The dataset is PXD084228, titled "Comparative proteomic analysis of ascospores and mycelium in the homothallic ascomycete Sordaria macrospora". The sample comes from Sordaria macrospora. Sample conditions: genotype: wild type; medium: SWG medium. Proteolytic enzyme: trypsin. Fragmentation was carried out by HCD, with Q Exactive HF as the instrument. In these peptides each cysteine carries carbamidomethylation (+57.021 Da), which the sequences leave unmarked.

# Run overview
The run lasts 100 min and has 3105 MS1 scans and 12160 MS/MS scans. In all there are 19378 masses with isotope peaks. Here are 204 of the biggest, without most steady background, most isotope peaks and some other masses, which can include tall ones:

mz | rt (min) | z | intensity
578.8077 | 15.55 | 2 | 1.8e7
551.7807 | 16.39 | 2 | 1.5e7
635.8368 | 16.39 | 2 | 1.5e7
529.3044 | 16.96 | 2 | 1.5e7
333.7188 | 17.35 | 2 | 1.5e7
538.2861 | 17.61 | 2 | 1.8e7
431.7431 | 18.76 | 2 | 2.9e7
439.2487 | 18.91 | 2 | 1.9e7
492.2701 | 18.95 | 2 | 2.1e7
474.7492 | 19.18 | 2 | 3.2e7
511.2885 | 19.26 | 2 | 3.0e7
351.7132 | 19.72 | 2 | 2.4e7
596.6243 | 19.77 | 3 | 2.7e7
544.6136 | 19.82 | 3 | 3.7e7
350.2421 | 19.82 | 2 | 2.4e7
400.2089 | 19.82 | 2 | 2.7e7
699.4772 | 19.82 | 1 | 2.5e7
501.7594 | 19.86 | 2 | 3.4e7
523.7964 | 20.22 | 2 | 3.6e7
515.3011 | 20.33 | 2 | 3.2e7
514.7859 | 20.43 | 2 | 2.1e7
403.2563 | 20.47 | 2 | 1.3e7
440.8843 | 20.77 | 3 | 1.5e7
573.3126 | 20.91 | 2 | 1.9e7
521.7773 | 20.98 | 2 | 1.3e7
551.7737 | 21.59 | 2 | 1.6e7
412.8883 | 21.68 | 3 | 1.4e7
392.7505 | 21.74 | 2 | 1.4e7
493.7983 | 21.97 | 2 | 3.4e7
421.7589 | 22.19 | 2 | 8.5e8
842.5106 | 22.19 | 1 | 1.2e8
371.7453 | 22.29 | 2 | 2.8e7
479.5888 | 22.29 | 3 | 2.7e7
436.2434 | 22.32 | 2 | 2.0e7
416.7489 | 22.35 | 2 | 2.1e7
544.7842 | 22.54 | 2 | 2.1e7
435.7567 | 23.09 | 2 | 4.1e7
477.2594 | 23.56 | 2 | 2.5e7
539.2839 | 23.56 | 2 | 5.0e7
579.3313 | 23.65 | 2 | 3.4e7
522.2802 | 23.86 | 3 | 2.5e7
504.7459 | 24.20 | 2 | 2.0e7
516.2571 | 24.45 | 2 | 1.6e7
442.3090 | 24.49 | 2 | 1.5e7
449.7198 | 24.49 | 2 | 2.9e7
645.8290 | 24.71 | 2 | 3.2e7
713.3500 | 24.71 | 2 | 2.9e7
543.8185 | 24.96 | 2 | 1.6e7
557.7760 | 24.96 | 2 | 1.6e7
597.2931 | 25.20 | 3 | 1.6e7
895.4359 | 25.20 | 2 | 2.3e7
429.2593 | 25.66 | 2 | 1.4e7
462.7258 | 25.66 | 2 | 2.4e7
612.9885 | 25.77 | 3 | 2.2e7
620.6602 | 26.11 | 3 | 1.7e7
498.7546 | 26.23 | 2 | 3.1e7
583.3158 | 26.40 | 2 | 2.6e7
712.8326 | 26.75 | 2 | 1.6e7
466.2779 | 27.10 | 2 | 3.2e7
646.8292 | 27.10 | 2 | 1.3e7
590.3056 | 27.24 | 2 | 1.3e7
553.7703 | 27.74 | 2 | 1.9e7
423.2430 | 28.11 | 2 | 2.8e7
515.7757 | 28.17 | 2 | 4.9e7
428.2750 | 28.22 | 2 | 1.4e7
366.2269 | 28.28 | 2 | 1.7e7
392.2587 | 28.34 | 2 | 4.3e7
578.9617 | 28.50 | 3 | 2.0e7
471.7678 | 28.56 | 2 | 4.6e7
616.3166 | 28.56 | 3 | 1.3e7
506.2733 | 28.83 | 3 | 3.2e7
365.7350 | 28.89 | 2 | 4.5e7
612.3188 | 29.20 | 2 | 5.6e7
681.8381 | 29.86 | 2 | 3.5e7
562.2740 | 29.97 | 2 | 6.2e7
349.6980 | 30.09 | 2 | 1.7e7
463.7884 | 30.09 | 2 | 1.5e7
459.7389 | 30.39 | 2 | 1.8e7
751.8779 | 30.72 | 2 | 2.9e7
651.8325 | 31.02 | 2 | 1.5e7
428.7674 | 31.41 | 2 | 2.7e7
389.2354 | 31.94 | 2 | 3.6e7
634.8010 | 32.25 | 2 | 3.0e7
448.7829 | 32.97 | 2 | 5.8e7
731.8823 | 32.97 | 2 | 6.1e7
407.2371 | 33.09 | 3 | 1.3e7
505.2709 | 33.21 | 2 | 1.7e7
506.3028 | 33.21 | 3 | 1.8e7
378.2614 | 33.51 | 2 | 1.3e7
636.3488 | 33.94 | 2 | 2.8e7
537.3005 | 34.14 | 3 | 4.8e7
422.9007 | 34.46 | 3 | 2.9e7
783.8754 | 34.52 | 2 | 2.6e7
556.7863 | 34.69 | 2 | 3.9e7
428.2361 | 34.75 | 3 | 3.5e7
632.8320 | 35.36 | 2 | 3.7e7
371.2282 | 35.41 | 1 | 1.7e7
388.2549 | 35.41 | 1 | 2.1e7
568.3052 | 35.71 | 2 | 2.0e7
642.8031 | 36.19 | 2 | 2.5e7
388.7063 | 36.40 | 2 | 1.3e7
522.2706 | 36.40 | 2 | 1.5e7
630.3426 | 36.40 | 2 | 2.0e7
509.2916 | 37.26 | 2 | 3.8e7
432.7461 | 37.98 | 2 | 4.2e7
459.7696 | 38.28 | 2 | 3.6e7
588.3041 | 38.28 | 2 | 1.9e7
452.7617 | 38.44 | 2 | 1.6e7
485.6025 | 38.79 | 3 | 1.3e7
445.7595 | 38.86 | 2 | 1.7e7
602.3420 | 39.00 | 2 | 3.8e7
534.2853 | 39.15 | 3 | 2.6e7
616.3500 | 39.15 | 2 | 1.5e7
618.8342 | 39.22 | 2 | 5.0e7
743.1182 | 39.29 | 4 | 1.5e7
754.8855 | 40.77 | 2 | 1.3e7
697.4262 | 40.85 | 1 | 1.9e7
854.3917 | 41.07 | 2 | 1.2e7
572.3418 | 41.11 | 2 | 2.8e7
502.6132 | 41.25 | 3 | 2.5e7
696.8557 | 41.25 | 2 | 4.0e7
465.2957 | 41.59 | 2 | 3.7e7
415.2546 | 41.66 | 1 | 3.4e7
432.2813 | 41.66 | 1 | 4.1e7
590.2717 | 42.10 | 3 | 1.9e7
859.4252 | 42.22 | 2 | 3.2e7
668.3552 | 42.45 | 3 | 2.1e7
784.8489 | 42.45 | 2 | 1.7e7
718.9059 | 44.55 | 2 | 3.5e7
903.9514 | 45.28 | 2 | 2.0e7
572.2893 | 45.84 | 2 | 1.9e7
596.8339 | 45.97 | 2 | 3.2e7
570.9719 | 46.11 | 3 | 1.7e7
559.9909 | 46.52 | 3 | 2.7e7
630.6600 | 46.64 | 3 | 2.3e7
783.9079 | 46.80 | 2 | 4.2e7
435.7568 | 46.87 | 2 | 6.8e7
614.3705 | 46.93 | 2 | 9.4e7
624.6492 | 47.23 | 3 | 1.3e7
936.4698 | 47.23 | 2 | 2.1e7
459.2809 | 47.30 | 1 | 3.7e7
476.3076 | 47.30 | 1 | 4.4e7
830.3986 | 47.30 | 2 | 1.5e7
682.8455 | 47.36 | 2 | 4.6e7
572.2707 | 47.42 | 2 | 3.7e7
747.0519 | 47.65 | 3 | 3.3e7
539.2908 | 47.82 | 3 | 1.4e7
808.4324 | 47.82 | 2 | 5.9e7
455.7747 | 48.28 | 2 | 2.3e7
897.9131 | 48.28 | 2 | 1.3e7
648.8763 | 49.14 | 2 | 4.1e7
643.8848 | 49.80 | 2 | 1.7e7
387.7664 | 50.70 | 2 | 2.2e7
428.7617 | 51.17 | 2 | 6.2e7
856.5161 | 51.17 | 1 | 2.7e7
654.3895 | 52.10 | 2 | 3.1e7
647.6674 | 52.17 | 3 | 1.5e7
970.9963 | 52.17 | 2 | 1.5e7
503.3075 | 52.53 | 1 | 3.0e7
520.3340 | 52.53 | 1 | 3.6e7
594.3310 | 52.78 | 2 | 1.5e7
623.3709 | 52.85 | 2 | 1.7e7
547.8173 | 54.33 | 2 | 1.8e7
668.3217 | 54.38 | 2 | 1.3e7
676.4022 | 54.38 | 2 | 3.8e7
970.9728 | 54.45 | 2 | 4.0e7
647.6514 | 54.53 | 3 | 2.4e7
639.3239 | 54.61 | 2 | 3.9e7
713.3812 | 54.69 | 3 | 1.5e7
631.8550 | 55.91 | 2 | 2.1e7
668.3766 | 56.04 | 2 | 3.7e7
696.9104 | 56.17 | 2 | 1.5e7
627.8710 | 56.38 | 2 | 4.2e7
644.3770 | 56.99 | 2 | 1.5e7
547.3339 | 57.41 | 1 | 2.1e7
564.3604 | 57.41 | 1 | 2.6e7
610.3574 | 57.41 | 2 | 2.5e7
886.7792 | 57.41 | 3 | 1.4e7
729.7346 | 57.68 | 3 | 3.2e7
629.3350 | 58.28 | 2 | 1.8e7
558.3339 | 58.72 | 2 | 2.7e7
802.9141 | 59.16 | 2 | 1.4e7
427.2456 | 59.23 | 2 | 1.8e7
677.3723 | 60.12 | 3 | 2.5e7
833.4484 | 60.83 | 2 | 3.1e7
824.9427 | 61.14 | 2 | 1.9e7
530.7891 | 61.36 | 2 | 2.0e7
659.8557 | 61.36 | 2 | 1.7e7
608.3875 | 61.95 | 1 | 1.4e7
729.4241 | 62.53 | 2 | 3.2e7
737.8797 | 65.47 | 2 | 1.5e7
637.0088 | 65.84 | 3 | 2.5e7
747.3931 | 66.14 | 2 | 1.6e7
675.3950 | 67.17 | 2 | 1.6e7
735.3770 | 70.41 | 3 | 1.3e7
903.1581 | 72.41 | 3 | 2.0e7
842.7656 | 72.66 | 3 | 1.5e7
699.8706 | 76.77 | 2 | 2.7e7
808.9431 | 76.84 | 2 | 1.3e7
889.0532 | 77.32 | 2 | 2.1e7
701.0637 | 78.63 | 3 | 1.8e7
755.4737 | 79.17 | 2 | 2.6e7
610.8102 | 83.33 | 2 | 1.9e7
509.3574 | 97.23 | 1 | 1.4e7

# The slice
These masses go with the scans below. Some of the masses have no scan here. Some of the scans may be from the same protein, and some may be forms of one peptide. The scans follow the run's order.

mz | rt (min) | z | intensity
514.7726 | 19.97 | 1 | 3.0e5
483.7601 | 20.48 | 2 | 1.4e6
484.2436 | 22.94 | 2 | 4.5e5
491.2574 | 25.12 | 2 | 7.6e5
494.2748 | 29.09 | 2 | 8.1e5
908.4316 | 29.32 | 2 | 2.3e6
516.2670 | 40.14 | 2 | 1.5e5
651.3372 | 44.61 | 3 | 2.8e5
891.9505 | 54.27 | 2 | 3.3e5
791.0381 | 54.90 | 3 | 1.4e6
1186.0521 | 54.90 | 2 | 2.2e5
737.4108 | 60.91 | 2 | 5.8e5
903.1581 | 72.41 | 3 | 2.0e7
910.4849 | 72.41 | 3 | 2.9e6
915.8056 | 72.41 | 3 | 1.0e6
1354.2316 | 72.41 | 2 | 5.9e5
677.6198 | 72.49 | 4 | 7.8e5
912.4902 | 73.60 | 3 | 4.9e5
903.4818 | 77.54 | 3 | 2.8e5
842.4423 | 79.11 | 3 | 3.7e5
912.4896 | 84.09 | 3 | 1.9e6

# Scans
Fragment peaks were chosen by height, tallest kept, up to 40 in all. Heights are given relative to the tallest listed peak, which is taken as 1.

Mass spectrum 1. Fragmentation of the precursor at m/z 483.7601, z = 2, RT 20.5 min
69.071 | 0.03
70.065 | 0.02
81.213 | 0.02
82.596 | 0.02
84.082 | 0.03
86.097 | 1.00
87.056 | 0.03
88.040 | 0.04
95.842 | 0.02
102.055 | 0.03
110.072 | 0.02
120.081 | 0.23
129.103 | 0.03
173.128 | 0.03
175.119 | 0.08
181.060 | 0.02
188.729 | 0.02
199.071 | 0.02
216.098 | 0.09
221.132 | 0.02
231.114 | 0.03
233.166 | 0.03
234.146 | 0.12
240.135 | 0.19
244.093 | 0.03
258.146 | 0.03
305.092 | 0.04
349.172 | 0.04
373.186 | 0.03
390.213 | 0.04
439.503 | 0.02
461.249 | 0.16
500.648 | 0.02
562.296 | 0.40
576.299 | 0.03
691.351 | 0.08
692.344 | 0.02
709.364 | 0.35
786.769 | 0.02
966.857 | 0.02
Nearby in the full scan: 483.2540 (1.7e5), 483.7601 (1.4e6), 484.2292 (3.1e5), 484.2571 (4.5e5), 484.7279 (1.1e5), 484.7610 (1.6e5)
Top hit: GSIFTANTR
Reliability: strong, 90%
Fragment annotation: 86.097 imm L/I; 562.296 y5; 709.364 y6; 120.081 imm F; 240.135 b3-H2O; 461.249 y4; 216.098 NT internal; 175.119 y1; 390.213 y3; 87.056 imm N; 258.146 b3; 373.186 y3-NH3; 692.344 y6-NH3

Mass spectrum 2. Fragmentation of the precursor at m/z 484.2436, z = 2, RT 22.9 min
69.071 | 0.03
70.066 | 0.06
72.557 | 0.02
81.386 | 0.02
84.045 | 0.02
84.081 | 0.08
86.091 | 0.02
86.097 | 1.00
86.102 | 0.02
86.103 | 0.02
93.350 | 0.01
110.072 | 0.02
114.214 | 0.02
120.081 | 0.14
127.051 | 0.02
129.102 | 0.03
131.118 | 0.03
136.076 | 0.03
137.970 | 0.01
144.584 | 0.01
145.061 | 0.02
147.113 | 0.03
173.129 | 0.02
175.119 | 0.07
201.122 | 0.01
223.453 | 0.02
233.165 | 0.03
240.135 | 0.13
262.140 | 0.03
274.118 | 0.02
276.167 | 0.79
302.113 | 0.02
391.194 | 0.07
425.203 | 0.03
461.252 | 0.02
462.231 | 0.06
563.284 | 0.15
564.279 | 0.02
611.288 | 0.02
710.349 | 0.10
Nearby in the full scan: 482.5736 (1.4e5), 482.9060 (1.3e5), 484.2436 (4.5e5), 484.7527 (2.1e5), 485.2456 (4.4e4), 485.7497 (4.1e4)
Top hit: GSIFTAN[Deamidated]TR
Reliability: very strong, 99%
Fragment annotation: 86.097 imm L/I; 276.167 y2; 563.284 y5; 120.081 imm F; 240.135 b3-H2O; 710.349 y6; 391.194 y3; 175.119 y1; 462.231 y4; 145.061 b2; 127.051 b2-H2O; 173.129 SI-CO internal; 201.122 SI internal

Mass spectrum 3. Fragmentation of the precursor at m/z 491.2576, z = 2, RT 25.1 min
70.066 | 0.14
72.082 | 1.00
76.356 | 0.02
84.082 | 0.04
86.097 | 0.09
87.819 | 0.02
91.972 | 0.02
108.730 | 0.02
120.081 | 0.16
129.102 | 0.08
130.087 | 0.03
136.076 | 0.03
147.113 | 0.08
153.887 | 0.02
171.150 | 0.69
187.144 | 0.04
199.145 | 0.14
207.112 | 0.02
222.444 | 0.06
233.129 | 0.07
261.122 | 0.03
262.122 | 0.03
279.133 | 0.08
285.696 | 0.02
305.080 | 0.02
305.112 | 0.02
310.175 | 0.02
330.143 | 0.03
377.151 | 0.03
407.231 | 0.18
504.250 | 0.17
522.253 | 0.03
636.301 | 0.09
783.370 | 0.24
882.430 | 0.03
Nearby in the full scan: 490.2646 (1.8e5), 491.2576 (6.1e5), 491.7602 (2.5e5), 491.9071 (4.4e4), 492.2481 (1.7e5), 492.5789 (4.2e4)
Top hit: VVFNS[Formyl]PYK
Reliability: strong, 90%
Fragment annotation: 72.082 imm V; 171.150 a2; 783.370 y6; 407.231 y3; 504.250 y4-H2O; 120.081 imm F; 199.145 b2; 70.066 imm P; 636.301 y5; 129.102 y1-H2O; 147.113 y1; 233.129 PY-CO internal; 84.082 imm K-NH3; 882.430 y7; 261.122 PY internal; 136.076 imm Y; 130.087 y1-NH3; 522.253 y4; 262.122 FN internal; 310.175 y2

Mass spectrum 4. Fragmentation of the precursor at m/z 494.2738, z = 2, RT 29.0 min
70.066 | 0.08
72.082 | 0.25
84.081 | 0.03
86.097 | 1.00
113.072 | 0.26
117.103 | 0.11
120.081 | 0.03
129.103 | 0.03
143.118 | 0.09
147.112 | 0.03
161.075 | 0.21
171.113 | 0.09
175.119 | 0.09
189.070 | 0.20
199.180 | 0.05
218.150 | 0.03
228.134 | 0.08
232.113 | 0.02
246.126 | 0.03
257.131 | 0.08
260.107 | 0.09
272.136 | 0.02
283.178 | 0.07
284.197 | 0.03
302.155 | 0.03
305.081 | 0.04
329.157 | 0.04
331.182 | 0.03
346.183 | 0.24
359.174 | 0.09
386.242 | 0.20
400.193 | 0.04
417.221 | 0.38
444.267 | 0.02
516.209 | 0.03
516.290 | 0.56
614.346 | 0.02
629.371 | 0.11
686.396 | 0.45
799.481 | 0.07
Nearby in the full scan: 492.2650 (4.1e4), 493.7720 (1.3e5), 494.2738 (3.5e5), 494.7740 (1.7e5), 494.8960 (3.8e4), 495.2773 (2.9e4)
Top hit: GMIGIVAGGGR
Reliability: very strong, 99%
Fragment annotation: 86.097 imm L/I; 516.290 y6; 686.396 y8; 417.221 y5; 72.082 imm V; 346.183 y4; 161.075 a2; 189.070 b2; 629.371 y7; 359.174 b4; 171.113 IG internal; 143.118 IG-CO internal; 175.119 y1; 228.134 VAG internal; 799.481 y9; 400.193 y5-NH3; 329.157 y4-NH3; 331.182 a4; 284.197 IGI internal; 302.155 b3; 272.136 y3-NH3

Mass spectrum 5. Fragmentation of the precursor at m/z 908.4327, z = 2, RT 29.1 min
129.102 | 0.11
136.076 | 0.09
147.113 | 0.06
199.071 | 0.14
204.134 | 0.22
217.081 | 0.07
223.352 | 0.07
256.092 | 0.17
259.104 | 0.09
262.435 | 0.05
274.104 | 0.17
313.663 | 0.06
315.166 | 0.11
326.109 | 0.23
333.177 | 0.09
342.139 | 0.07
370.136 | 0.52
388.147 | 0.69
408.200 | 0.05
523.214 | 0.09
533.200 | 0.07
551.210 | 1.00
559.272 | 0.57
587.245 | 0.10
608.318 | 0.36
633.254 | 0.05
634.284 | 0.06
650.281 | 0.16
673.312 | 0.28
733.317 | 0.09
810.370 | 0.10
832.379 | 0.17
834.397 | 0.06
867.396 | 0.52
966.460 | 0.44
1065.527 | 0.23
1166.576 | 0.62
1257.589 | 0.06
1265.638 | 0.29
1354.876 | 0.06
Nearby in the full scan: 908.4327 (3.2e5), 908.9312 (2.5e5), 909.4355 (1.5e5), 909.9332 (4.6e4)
Top hit: [Formyl]-TSGNYVTVVGHNPEEGK
Reliability: moderate, 80%
Also possible: TS[Formyl]GNYVTVVGHNPEEGK (very weak, 5%); other (very weak, 15%)
Too few site-determining ions to place the modification firmly.
Fragment annotation (top candidate): 551.210 b5; 388.147 b4; 1166.576 y11; 559.272 y5; 370.136 b4-H2O; 867.396 y8; 966.460 y9; 1265.638 y12; 673.312 y6; 1065.527 y10; 204.134 y2; 274.104 b3; 256.092 b3-H2O; 832.379 b8-H2O; 650.281 b6; 199.071 b2-H2O; 129.102 y1-H2O; 315.166 y3-H2O; 810.370 y7; 733.317 b7-H2O; 136.076 imm Y; 259.104 SGN internal; 523.214 a5; 333.177 y3; 533.200 b5-H2O; 217.081 b2; 1257.589 b12; 147.113 y1; 633.254 b6-NH3; 408.200 VGHN internal

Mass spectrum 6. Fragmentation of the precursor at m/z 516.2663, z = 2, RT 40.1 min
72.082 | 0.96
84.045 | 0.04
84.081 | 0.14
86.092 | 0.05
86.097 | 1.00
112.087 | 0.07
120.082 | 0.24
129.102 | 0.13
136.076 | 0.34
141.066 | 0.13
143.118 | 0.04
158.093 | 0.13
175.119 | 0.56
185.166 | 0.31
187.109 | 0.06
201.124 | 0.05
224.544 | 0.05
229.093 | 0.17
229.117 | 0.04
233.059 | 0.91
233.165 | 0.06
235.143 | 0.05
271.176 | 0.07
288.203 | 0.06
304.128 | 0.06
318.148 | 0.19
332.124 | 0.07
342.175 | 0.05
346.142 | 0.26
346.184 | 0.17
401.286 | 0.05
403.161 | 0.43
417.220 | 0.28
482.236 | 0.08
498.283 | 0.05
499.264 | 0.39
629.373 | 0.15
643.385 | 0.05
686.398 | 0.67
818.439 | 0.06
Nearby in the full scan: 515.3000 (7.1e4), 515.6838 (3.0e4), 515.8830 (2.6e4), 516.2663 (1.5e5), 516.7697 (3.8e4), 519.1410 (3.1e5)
Relative to scan 4, this peptide measures about 43.99 Da heavier. The peaks in common include scan 4's y1, y4, y5, y7 and y8. Shifted by that mass: that scan's b2 to 233.059, b3 to 346.142, b4 to 403.161.
Top hit: [Formyl]-GM[Oxidation]IGIVAGGGR
Reliability: strong, 90%
Fragment annotation: 86.097 imm L/I; 72.082 imm V; 233.059 b2; 686.398 y8; 175.119 y1; 403.161 b4; 499.264 y6-NH3; 417.220 y5; 346.142 b3; 318.148 a3; 346.184 y4; 629.373 y7; 158.093 y1-NH3; 112.087 imm R-NH3

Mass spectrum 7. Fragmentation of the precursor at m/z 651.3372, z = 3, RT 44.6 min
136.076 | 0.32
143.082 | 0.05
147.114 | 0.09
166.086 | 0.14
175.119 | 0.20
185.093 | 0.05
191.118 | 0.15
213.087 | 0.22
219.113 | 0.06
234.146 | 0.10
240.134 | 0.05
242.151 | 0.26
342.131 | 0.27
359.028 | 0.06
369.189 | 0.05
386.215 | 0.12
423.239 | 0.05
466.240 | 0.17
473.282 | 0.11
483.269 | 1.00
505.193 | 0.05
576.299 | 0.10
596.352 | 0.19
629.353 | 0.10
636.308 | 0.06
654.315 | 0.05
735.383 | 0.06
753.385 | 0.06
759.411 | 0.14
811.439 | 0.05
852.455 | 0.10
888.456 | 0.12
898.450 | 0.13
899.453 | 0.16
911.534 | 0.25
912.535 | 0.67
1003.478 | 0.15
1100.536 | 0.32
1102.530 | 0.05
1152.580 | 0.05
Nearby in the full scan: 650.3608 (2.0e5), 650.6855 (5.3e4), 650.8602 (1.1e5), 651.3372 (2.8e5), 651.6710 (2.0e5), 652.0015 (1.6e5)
Top hit: ATGQGPAAVVPDEYLPPNR
Reliability: very strong, 99%
Fragment annotation: 483.269 y4; 1100.536 y9; 136.076 imm Y; 342.131 PDE internal; 242.151 AAV internal; 213.087 PD internal; 175.119 y1; 596.352 y5; 466.240 y4-NH3; 1003.478 y8; 759.411 y6; 386.215 y3; 888.456 y7; 852.455 b10; 636.308 b8-H2O; 735.383 b9-H2O; 753.385 b9; 369.189 y3-NH3; 505.193 PDEY internal; 143.082 AA internal; 654.315 b8; 185.093 PD-CO internal; 240.134 PAA internal

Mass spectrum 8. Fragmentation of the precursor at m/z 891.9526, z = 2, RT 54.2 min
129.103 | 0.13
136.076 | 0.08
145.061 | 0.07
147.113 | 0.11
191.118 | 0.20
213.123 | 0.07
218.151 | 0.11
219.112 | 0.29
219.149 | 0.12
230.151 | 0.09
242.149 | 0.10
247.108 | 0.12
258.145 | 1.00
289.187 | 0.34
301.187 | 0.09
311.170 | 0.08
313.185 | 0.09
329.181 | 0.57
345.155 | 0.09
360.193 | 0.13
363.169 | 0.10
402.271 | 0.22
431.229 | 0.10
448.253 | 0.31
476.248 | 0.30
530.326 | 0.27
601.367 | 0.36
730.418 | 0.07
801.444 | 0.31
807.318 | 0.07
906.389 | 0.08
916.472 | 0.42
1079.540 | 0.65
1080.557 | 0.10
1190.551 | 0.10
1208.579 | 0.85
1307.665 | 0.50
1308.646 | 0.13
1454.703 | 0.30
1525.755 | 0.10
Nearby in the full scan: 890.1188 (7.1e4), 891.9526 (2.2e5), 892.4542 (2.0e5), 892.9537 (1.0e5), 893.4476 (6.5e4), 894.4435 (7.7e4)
Top hit: SGIAFVEYDAEAGAIAAK
Reliability: very strong, 99%
Fragment annotation: 258.145 b3; 1208.579 y12; 1079.540 y11; 329.181 b4; 1307.665 y13; 916.472 y10; 601.367 y7; 289.187 y3; 801.444 y9; 448.253 a5; 476.248 b5; 1454.703 y14; 219.112 AF internal; 530.326 y6; 402.271 y4; 191.118 AF-CO internal; 129.103 y1-H2O; 218.151 y2; 147.113 y1; 1190.551 y12-H2O; 1525.755 y15; 242.149 GIA internal; 301.187 a4; 313.185 AGAI internal; 230.151 a3; 311.170 b4-H2O; 136.076 imm Y; 145.061 b2; 730.418 y8

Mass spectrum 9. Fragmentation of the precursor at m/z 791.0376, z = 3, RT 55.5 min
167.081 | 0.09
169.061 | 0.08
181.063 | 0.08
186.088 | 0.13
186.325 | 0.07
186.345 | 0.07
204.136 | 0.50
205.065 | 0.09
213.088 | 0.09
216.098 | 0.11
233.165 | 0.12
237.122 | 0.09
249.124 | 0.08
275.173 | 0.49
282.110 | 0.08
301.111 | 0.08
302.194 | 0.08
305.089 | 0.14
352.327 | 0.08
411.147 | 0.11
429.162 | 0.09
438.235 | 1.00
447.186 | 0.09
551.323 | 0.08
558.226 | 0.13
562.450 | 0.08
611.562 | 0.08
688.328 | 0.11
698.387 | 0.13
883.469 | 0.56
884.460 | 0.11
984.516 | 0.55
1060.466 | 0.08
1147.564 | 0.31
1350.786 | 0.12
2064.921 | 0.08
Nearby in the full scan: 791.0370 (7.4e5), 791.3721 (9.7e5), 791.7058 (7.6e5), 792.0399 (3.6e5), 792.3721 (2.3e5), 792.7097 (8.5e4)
Top hit: QSETFIANEGM[Oxidation]YTGQFIYAGK
Reliability: strong, 90%
Fragment annotation: 438.235 y4; 883.469 y8; 984.516 y9; 204.136 y2; 275.173 y3; 1147.564 y10; 698.387 y6; 186.088 AN internal; 688.328 b6-H2O; 216.098 b2; 429.162 b4-NH3; 205.065 GM[Oxidation] internal; 1060.466 b10-NH3; 551.323 y5; 249.124 TF internal

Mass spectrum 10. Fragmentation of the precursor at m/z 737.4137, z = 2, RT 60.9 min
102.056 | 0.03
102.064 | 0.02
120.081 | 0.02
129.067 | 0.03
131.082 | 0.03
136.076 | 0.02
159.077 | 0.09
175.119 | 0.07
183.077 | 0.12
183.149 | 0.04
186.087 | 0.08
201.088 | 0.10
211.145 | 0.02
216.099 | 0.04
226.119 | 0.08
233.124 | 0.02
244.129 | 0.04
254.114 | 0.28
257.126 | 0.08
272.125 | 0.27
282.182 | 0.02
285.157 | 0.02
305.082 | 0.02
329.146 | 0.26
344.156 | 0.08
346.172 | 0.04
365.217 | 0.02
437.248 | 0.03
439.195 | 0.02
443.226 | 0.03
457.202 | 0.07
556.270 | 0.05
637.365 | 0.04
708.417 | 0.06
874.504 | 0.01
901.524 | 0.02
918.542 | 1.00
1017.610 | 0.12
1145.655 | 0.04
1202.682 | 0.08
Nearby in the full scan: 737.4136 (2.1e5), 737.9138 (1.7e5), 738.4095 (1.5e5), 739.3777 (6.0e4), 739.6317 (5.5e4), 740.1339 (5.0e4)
Top hit: [Acetyl]-ASAGQVPIATVYVR
Reliability: strong, 90%
Fragment annotation: 918.542 y8; 254.114 b3-H2O; 272.125 b3; 329.146 b4; 183.077 b2-H2O; 1017.610 y9; 201.088 b2; 159.077 SA internal; 186.087 GQ internal; 344.156 SAGQ internal; 257.126 AGQ internal; 1202.682 y11; 457.202 b5; 175.119 y1; 708.417 y6; 556.270 b6; 1145.655 y10; 216.099 SAG internal; 244.129 a3; 637.365 y5; 183.149 PI-CO internal; 129.067 AG internal; 131.082 SA-CO internal; 437.248 y3; 901.524 y8-NH3; 282.182 PIA internal; 211.145 PI internal; 285.157 GQV internal; 439.195 b5-H2O; 136.076 imm Y

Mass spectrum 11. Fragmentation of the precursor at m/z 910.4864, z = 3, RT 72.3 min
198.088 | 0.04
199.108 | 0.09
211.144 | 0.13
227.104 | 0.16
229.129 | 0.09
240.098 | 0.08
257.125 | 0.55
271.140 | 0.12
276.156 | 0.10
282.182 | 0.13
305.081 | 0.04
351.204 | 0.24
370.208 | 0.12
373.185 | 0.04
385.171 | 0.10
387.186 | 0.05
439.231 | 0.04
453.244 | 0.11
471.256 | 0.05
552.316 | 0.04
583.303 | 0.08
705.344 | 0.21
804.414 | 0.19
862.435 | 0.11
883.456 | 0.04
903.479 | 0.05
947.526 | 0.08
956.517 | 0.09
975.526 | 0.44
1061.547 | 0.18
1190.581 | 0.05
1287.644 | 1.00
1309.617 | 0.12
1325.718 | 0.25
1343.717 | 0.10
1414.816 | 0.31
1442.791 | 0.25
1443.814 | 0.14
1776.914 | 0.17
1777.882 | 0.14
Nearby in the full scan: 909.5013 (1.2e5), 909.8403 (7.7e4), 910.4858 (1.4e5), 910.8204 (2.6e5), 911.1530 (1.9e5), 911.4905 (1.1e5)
Top hit: not identified

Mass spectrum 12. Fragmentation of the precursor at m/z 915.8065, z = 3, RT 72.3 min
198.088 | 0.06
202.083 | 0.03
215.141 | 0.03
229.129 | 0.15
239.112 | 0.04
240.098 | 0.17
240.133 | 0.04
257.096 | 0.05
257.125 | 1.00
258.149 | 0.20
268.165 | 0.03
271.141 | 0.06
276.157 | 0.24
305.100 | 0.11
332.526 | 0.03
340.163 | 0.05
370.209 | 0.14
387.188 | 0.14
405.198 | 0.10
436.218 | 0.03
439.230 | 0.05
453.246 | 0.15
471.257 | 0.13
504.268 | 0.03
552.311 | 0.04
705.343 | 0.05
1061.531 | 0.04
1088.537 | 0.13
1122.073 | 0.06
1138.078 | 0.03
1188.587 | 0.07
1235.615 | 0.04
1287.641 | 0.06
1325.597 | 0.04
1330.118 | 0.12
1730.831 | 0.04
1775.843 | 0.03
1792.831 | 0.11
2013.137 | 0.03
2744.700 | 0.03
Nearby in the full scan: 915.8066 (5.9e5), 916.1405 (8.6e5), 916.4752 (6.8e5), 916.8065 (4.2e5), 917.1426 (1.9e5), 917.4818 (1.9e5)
Top hit: NAALTVGNVLPLASVPEGTVVSNVEEK plus a calcium ion in place of two protons (+37.947 Da), site not determined
Reliability: weak, 40%
Also possible: other (weak, 60%)
Fragment annotation: 257.125 b3; 276.157 y2; 258.149 y2-H2O; 240.098 b3-NH3; 229.129 a3; 453.246 b5-H2O; 387.188 y3-H2O; 370.209 b4; 471.257 b5; 1088.537 y21²⁺; 405.198 y3; 271.141 VGN internal; 705.343 y6; 1325.597 y12; 239.112 b3-H2O; 552.311 b6-H2O; 504.268 y4; 215.141 LT internal; 202.083 SN internal; 1775.843 y17-NH3; 1138.078 y22²⁺

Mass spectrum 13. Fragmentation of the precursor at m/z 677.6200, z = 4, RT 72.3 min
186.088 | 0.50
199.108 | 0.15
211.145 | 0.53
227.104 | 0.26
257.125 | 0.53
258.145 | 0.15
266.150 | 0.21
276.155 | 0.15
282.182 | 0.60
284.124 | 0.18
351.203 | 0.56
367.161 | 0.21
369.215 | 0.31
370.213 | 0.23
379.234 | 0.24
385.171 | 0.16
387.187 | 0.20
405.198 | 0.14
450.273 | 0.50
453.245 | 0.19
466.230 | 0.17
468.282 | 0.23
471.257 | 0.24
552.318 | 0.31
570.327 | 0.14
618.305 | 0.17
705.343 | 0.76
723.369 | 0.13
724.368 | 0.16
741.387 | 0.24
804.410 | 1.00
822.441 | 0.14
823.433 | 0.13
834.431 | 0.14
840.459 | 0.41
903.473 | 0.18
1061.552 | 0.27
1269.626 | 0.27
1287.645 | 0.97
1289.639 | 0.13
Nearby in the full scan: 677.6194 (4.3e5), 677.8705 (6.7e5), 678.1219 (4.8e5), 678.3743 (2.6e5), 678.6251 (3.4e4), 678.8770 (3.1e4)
Top hit: NAALTVGNVLPLASVPEGTVVSNVEEK
Reliability: very strong, 99%
Fragment annotation: 804.410 y7; 1287.645 y12; 705.343 y6; 282.182 PLA internal; 257.125 b3; 211.145 LP internal; 186.088 b2; 840.459 b9; 369.215 PLAS internal; 552.318 b6-H2O; 1269.626 y12-H2O; 1061.552 y10; 227.104 PE internal; 741.387 b8; 471.257 b5; 370.213 b4; 468.282 PLASV internal; 387.187 y3-H2O; 453.245 b5-H2O; 903.473 y8; 284.124 PEG internal; 618.305 y5; 724.368 b8-NH3; 385.171 PEGT internal; 199.108 PE-CO internal; 276.155 y2; 258.145 y2-H2O; 822.441 b9-H2O; 570.327 b6; 405.198 y3; 823.433 b9-NH3

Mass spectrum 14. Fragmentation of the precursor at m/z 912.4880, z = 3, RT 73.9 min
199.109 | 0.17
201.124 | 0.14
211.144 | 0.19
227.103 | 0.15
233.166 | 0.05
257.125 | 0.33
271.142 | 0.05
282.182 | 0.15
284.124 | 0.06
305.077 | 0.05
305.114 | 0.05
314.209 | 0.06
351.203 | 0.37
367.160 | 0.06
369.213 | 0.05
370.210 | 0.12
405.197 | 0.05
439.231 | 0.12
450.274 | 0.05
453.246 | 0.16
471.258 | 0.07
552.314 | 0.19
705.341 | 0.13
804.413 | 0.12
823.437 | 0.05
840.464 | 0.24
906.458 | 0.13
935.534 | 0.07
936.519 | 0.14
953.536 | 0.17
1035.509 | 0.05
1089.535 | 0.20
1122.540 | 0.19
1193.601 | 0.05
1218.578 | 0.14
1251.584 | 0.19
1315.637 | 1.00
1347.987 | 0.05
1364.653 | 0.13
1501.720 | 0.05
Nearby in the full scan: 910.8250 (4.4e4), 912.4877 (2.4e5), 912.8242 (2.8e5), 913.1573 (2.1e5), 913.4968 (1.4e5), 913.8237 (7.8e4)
Top hit: unidentified

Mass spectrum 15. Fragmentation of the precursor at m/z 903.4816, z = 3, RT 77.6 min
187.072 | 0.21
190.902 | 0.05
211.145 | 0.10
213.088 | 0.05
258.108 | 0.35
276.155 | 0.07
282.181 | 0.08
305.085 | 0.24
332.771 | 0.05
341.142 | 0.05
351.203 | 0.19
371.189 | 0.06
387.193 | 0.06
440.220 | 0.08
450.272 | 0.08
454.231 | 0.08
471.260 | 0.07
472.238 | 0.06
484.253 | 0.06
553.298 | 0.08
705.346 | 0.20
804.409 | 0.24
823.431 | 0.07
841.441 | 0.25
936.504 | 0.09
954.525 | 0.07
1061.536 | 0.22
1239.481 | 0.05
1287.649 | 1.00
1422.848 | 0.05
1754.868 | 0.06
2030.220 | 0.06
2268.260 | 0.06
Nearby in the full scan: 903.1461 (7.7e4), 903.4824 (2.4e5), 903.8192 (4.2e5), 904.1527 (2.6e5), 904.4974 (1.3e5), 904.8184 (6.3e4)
Relative to scan 13, the neutral mass is about 0.97 Da heavier. Shared peaks include scan 13's y2, y6, y7, y10 and y12. Moved by the same mass: scan 13's b4 to 371.189, b5 to 472.238, b9 to 841.441.
Top hit: N[Deamidated]AALTVGNVLPLASVPEGTVVSNVEEK
Reliability: strong, 90%
Fragment annotation: 1287.649 y12; 258.108 b3; 841.441 b9; 804.409 y7; 1061.536 y10; 187.072 b2; 705.346 y6; 211.145 LP internal; 936.504 b10-H2O; 282.181 PLA internal; 454.231 b5-H2O; 553.298 b6-H2O; 823.431 b9-H2O; 276.155 y2; 954.525 b10; 472.238 b5; 387.193 y3-H2O; 371.189 b4

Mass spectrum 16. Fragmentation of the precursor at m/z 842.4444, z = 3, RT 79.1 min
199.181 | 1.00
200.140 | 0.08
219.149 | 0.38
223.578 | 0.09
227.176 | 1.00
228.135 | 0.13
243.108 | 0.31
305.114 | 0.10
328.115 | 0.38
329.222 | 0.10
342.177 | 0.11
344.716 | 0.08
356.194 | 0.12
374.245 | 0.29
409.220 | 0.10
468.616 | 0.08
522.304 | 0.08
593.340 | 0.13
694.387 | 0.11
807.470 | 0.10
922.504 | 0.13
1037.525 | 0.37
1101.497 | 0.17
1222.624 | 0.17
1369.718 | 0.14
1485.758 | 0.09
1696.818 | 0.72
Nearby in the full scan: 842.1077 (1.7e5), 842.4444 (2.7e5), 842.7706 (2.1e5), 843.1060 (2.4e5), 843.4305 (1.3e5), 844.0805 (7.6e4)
Top hit: ILFVQNLPDDFGKDDLTAIFSR selected as M+1
Reliability: strong, 95%
Fragment annotation: 199.181 a2; 227.176 b2; 1696.818 y15; 328.115 PDD internal; 1037.525 y9; 243.108 QN internal; 374.245 b3; 1369.718 y12; 228.135 VQ internal; 593.340 y5; 922.504 y8; 356.194 QNL internal; 342.177 VQN internal; 694.387 y6; 409.220 y3; 807.470 y7; 200.140 VQ-CO internal; 522.304 y4

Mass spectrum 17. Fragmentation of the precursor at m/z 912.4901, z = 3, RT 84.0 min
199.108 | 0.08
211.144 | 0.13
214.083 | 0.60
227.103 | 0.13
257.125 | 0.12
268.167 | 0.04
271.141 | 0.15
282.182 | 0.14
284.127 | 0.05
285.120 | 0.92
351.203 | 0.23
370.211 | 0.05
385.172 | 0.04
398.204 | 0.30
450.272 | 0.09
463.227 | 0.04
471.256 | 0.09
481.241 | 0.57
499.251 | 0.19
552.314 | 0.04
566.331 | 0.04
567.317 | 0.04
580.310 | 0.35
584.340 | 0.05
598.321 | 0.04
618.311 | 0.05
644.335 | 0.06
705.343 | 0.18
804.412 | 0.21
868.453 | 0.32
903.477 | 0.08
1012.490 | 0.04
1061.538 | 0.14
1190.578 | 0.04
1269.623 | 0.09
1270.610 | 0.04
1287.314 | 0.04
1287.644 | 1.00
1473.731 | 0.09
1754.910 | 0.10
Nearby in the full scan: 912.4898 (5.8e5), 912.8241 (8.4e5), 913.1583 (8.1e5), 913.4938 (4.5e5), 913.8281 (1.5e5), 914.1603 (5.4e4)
Against scan 13, the neutral mass is about 28.00 Da heavier. The peaks in common include scan 13's y5, y6, y7, y8, y10 and y12. Shifted by that mass: scan 13's b2 to 214.083, b3 to 285.120, b4 to 398.204, b5 to 499.251, b6 to 598.321.
Top hit: [Formyl]-NAALTVGNVLPLASVPEGTVVSNVEEK
Reliability: strong, 90%
Fragment annotation: 1287.644 y12; 285.120 b3; 214.083 b2; 481.241 b5-H2O; 580.310 b6-H2O; 868.453 b9; 398.204 b4; 804.412 y7; 499.251 b5; 705.343 y6; 271.141 VGN internal; 282.182 PLA internal; 1061.538 y10; 211.144 LP internal; 227.103 PE internal; 257.125 a3; 1754.910 y17; 471.256 a5; 1473.731 y14; 1269.623 y12-H2O; 199.108 PE-CO internal; 903.477 y8; 644.335 y12²⁺; 284.127 PEG internal; 370.211 a4; 618.311 y5; 385.172 PEGT internal; 598.321 b6; 1190.578 y11; 1270.610 y12-NH3

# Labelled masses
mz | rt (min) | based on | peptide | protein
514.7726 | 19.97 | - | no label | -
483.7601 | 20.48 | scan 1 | GSIFTANTR | 60S ribosomal protein L2 (A0A8S8ZX45)
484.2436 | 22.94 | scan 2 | GSIFTAN[Deamidated]TR | 60S ribosomal protein L2 (A0A8S8ZX45)
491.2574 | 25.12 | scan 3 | VVFNS[Formyl]PYK | 60S ribosomal protein L2 (A0A8S8ZX45)
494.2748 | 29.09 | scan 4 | GMIGIVAGGGR | 60S ribosomal protein L2 (A0A8S8ZX45)
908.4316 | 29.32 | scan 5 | [Formyl]-TSGNYVTVVGHNPEEGK (site uncertain) | 60S ribosomal protein L2 (A0A8S8ZX45)
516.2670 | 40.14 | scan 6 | [Formyl]-GM[Oxidation]IGIVAGGGR | 60S ribosomal protein L2 (A0A8S8ZX45)
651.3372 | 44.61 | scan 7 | ATGQGPAAVVPDEYLPPNR | RRM domain-containing protein (A0A8S9A352)
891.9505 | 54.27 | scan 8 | SGIAFVEYDAEAGAIAAK | RRM domain-containing protein (A0A8S9A352)
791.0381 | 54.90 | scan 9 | QSETFIANEGM[Oxidation]YTGQFIYAGK | 60S ribosomal protein L2 (A0A8S8ZX45)
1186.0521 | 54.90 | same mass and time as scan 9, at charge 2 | QSETFIANEGM[Oxidation]YTGQFIYAGK | 60S ribosomal protein L2 (A0A8S8ZX45)
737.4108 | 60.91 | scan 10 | [Acetyl]-ASAGQVPIATVYVR | RRM domain-containing protein (A0A8S9A352)
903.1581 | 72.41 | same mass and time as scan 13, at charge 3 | NAALTVGNVLPLASVPEGTVVSNVEEK | 60S ribosomal protein L2 (A0A8S8ZX45)
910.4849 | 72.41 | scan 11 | no label | -
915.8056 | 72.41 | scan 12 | NAALTVGNVLPLASVPEGTVVSNVEEK with a calcium ion in place of two protons (+37.947 Da); the site is not settled (only a guess) | 60S ribosomal protein L2 (A0A8S8ZX45), if the peptide is right
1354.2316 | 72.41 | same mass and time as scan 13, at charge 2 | NAALTVGNVLPLASVPEGTVVSNVEEK | 60S ribosomal protein L2 (A0A8S8ZX45)
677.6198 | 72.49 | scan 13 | NAALTVGNVLPLASVPEGTVVSNVEEK | 60S ribosomal protein L2 (A0A8S8ZX45)
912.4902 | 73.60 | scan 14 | no label | -
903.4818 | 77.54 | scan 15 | N[Deamidated]AALTVGNVLPLASVPEGTVVSNVEEK | 60S ribosomal protein L2 (A0A8S8ZX45)
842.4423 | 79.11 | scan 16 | ILFVQNLPDDFGKDDLTAIFSR selected as M+1 | RRM domain-containing protein (A0A8S9A352)
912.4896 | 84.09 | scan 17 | [Formyl]-NAALTVGNVLPLASVPEGTVVSNVEEK | 60S ribosomal protein L2 (A0A8S8ZX45)

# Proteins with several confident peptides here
- Scans 1, 2, 3, 4, 5, 6, 9, 13, 15 and 17: 6 peptides of 60S ribosomal protein L2 (SMACR_08848, A0A8S8ZX45). These scans cover residues 13-21, 61-68, 72-119, 129-145 and 164-174 of its 254 residues. Scan 12 may belong here too.
- Scans 7, 8, 10 and 16: 4 peptides of RRM domain-containing protein (SMACR_03799, A0A8S9A352). These scans cover residues 2-15, 154-194 and 208-225 of its 247 residues.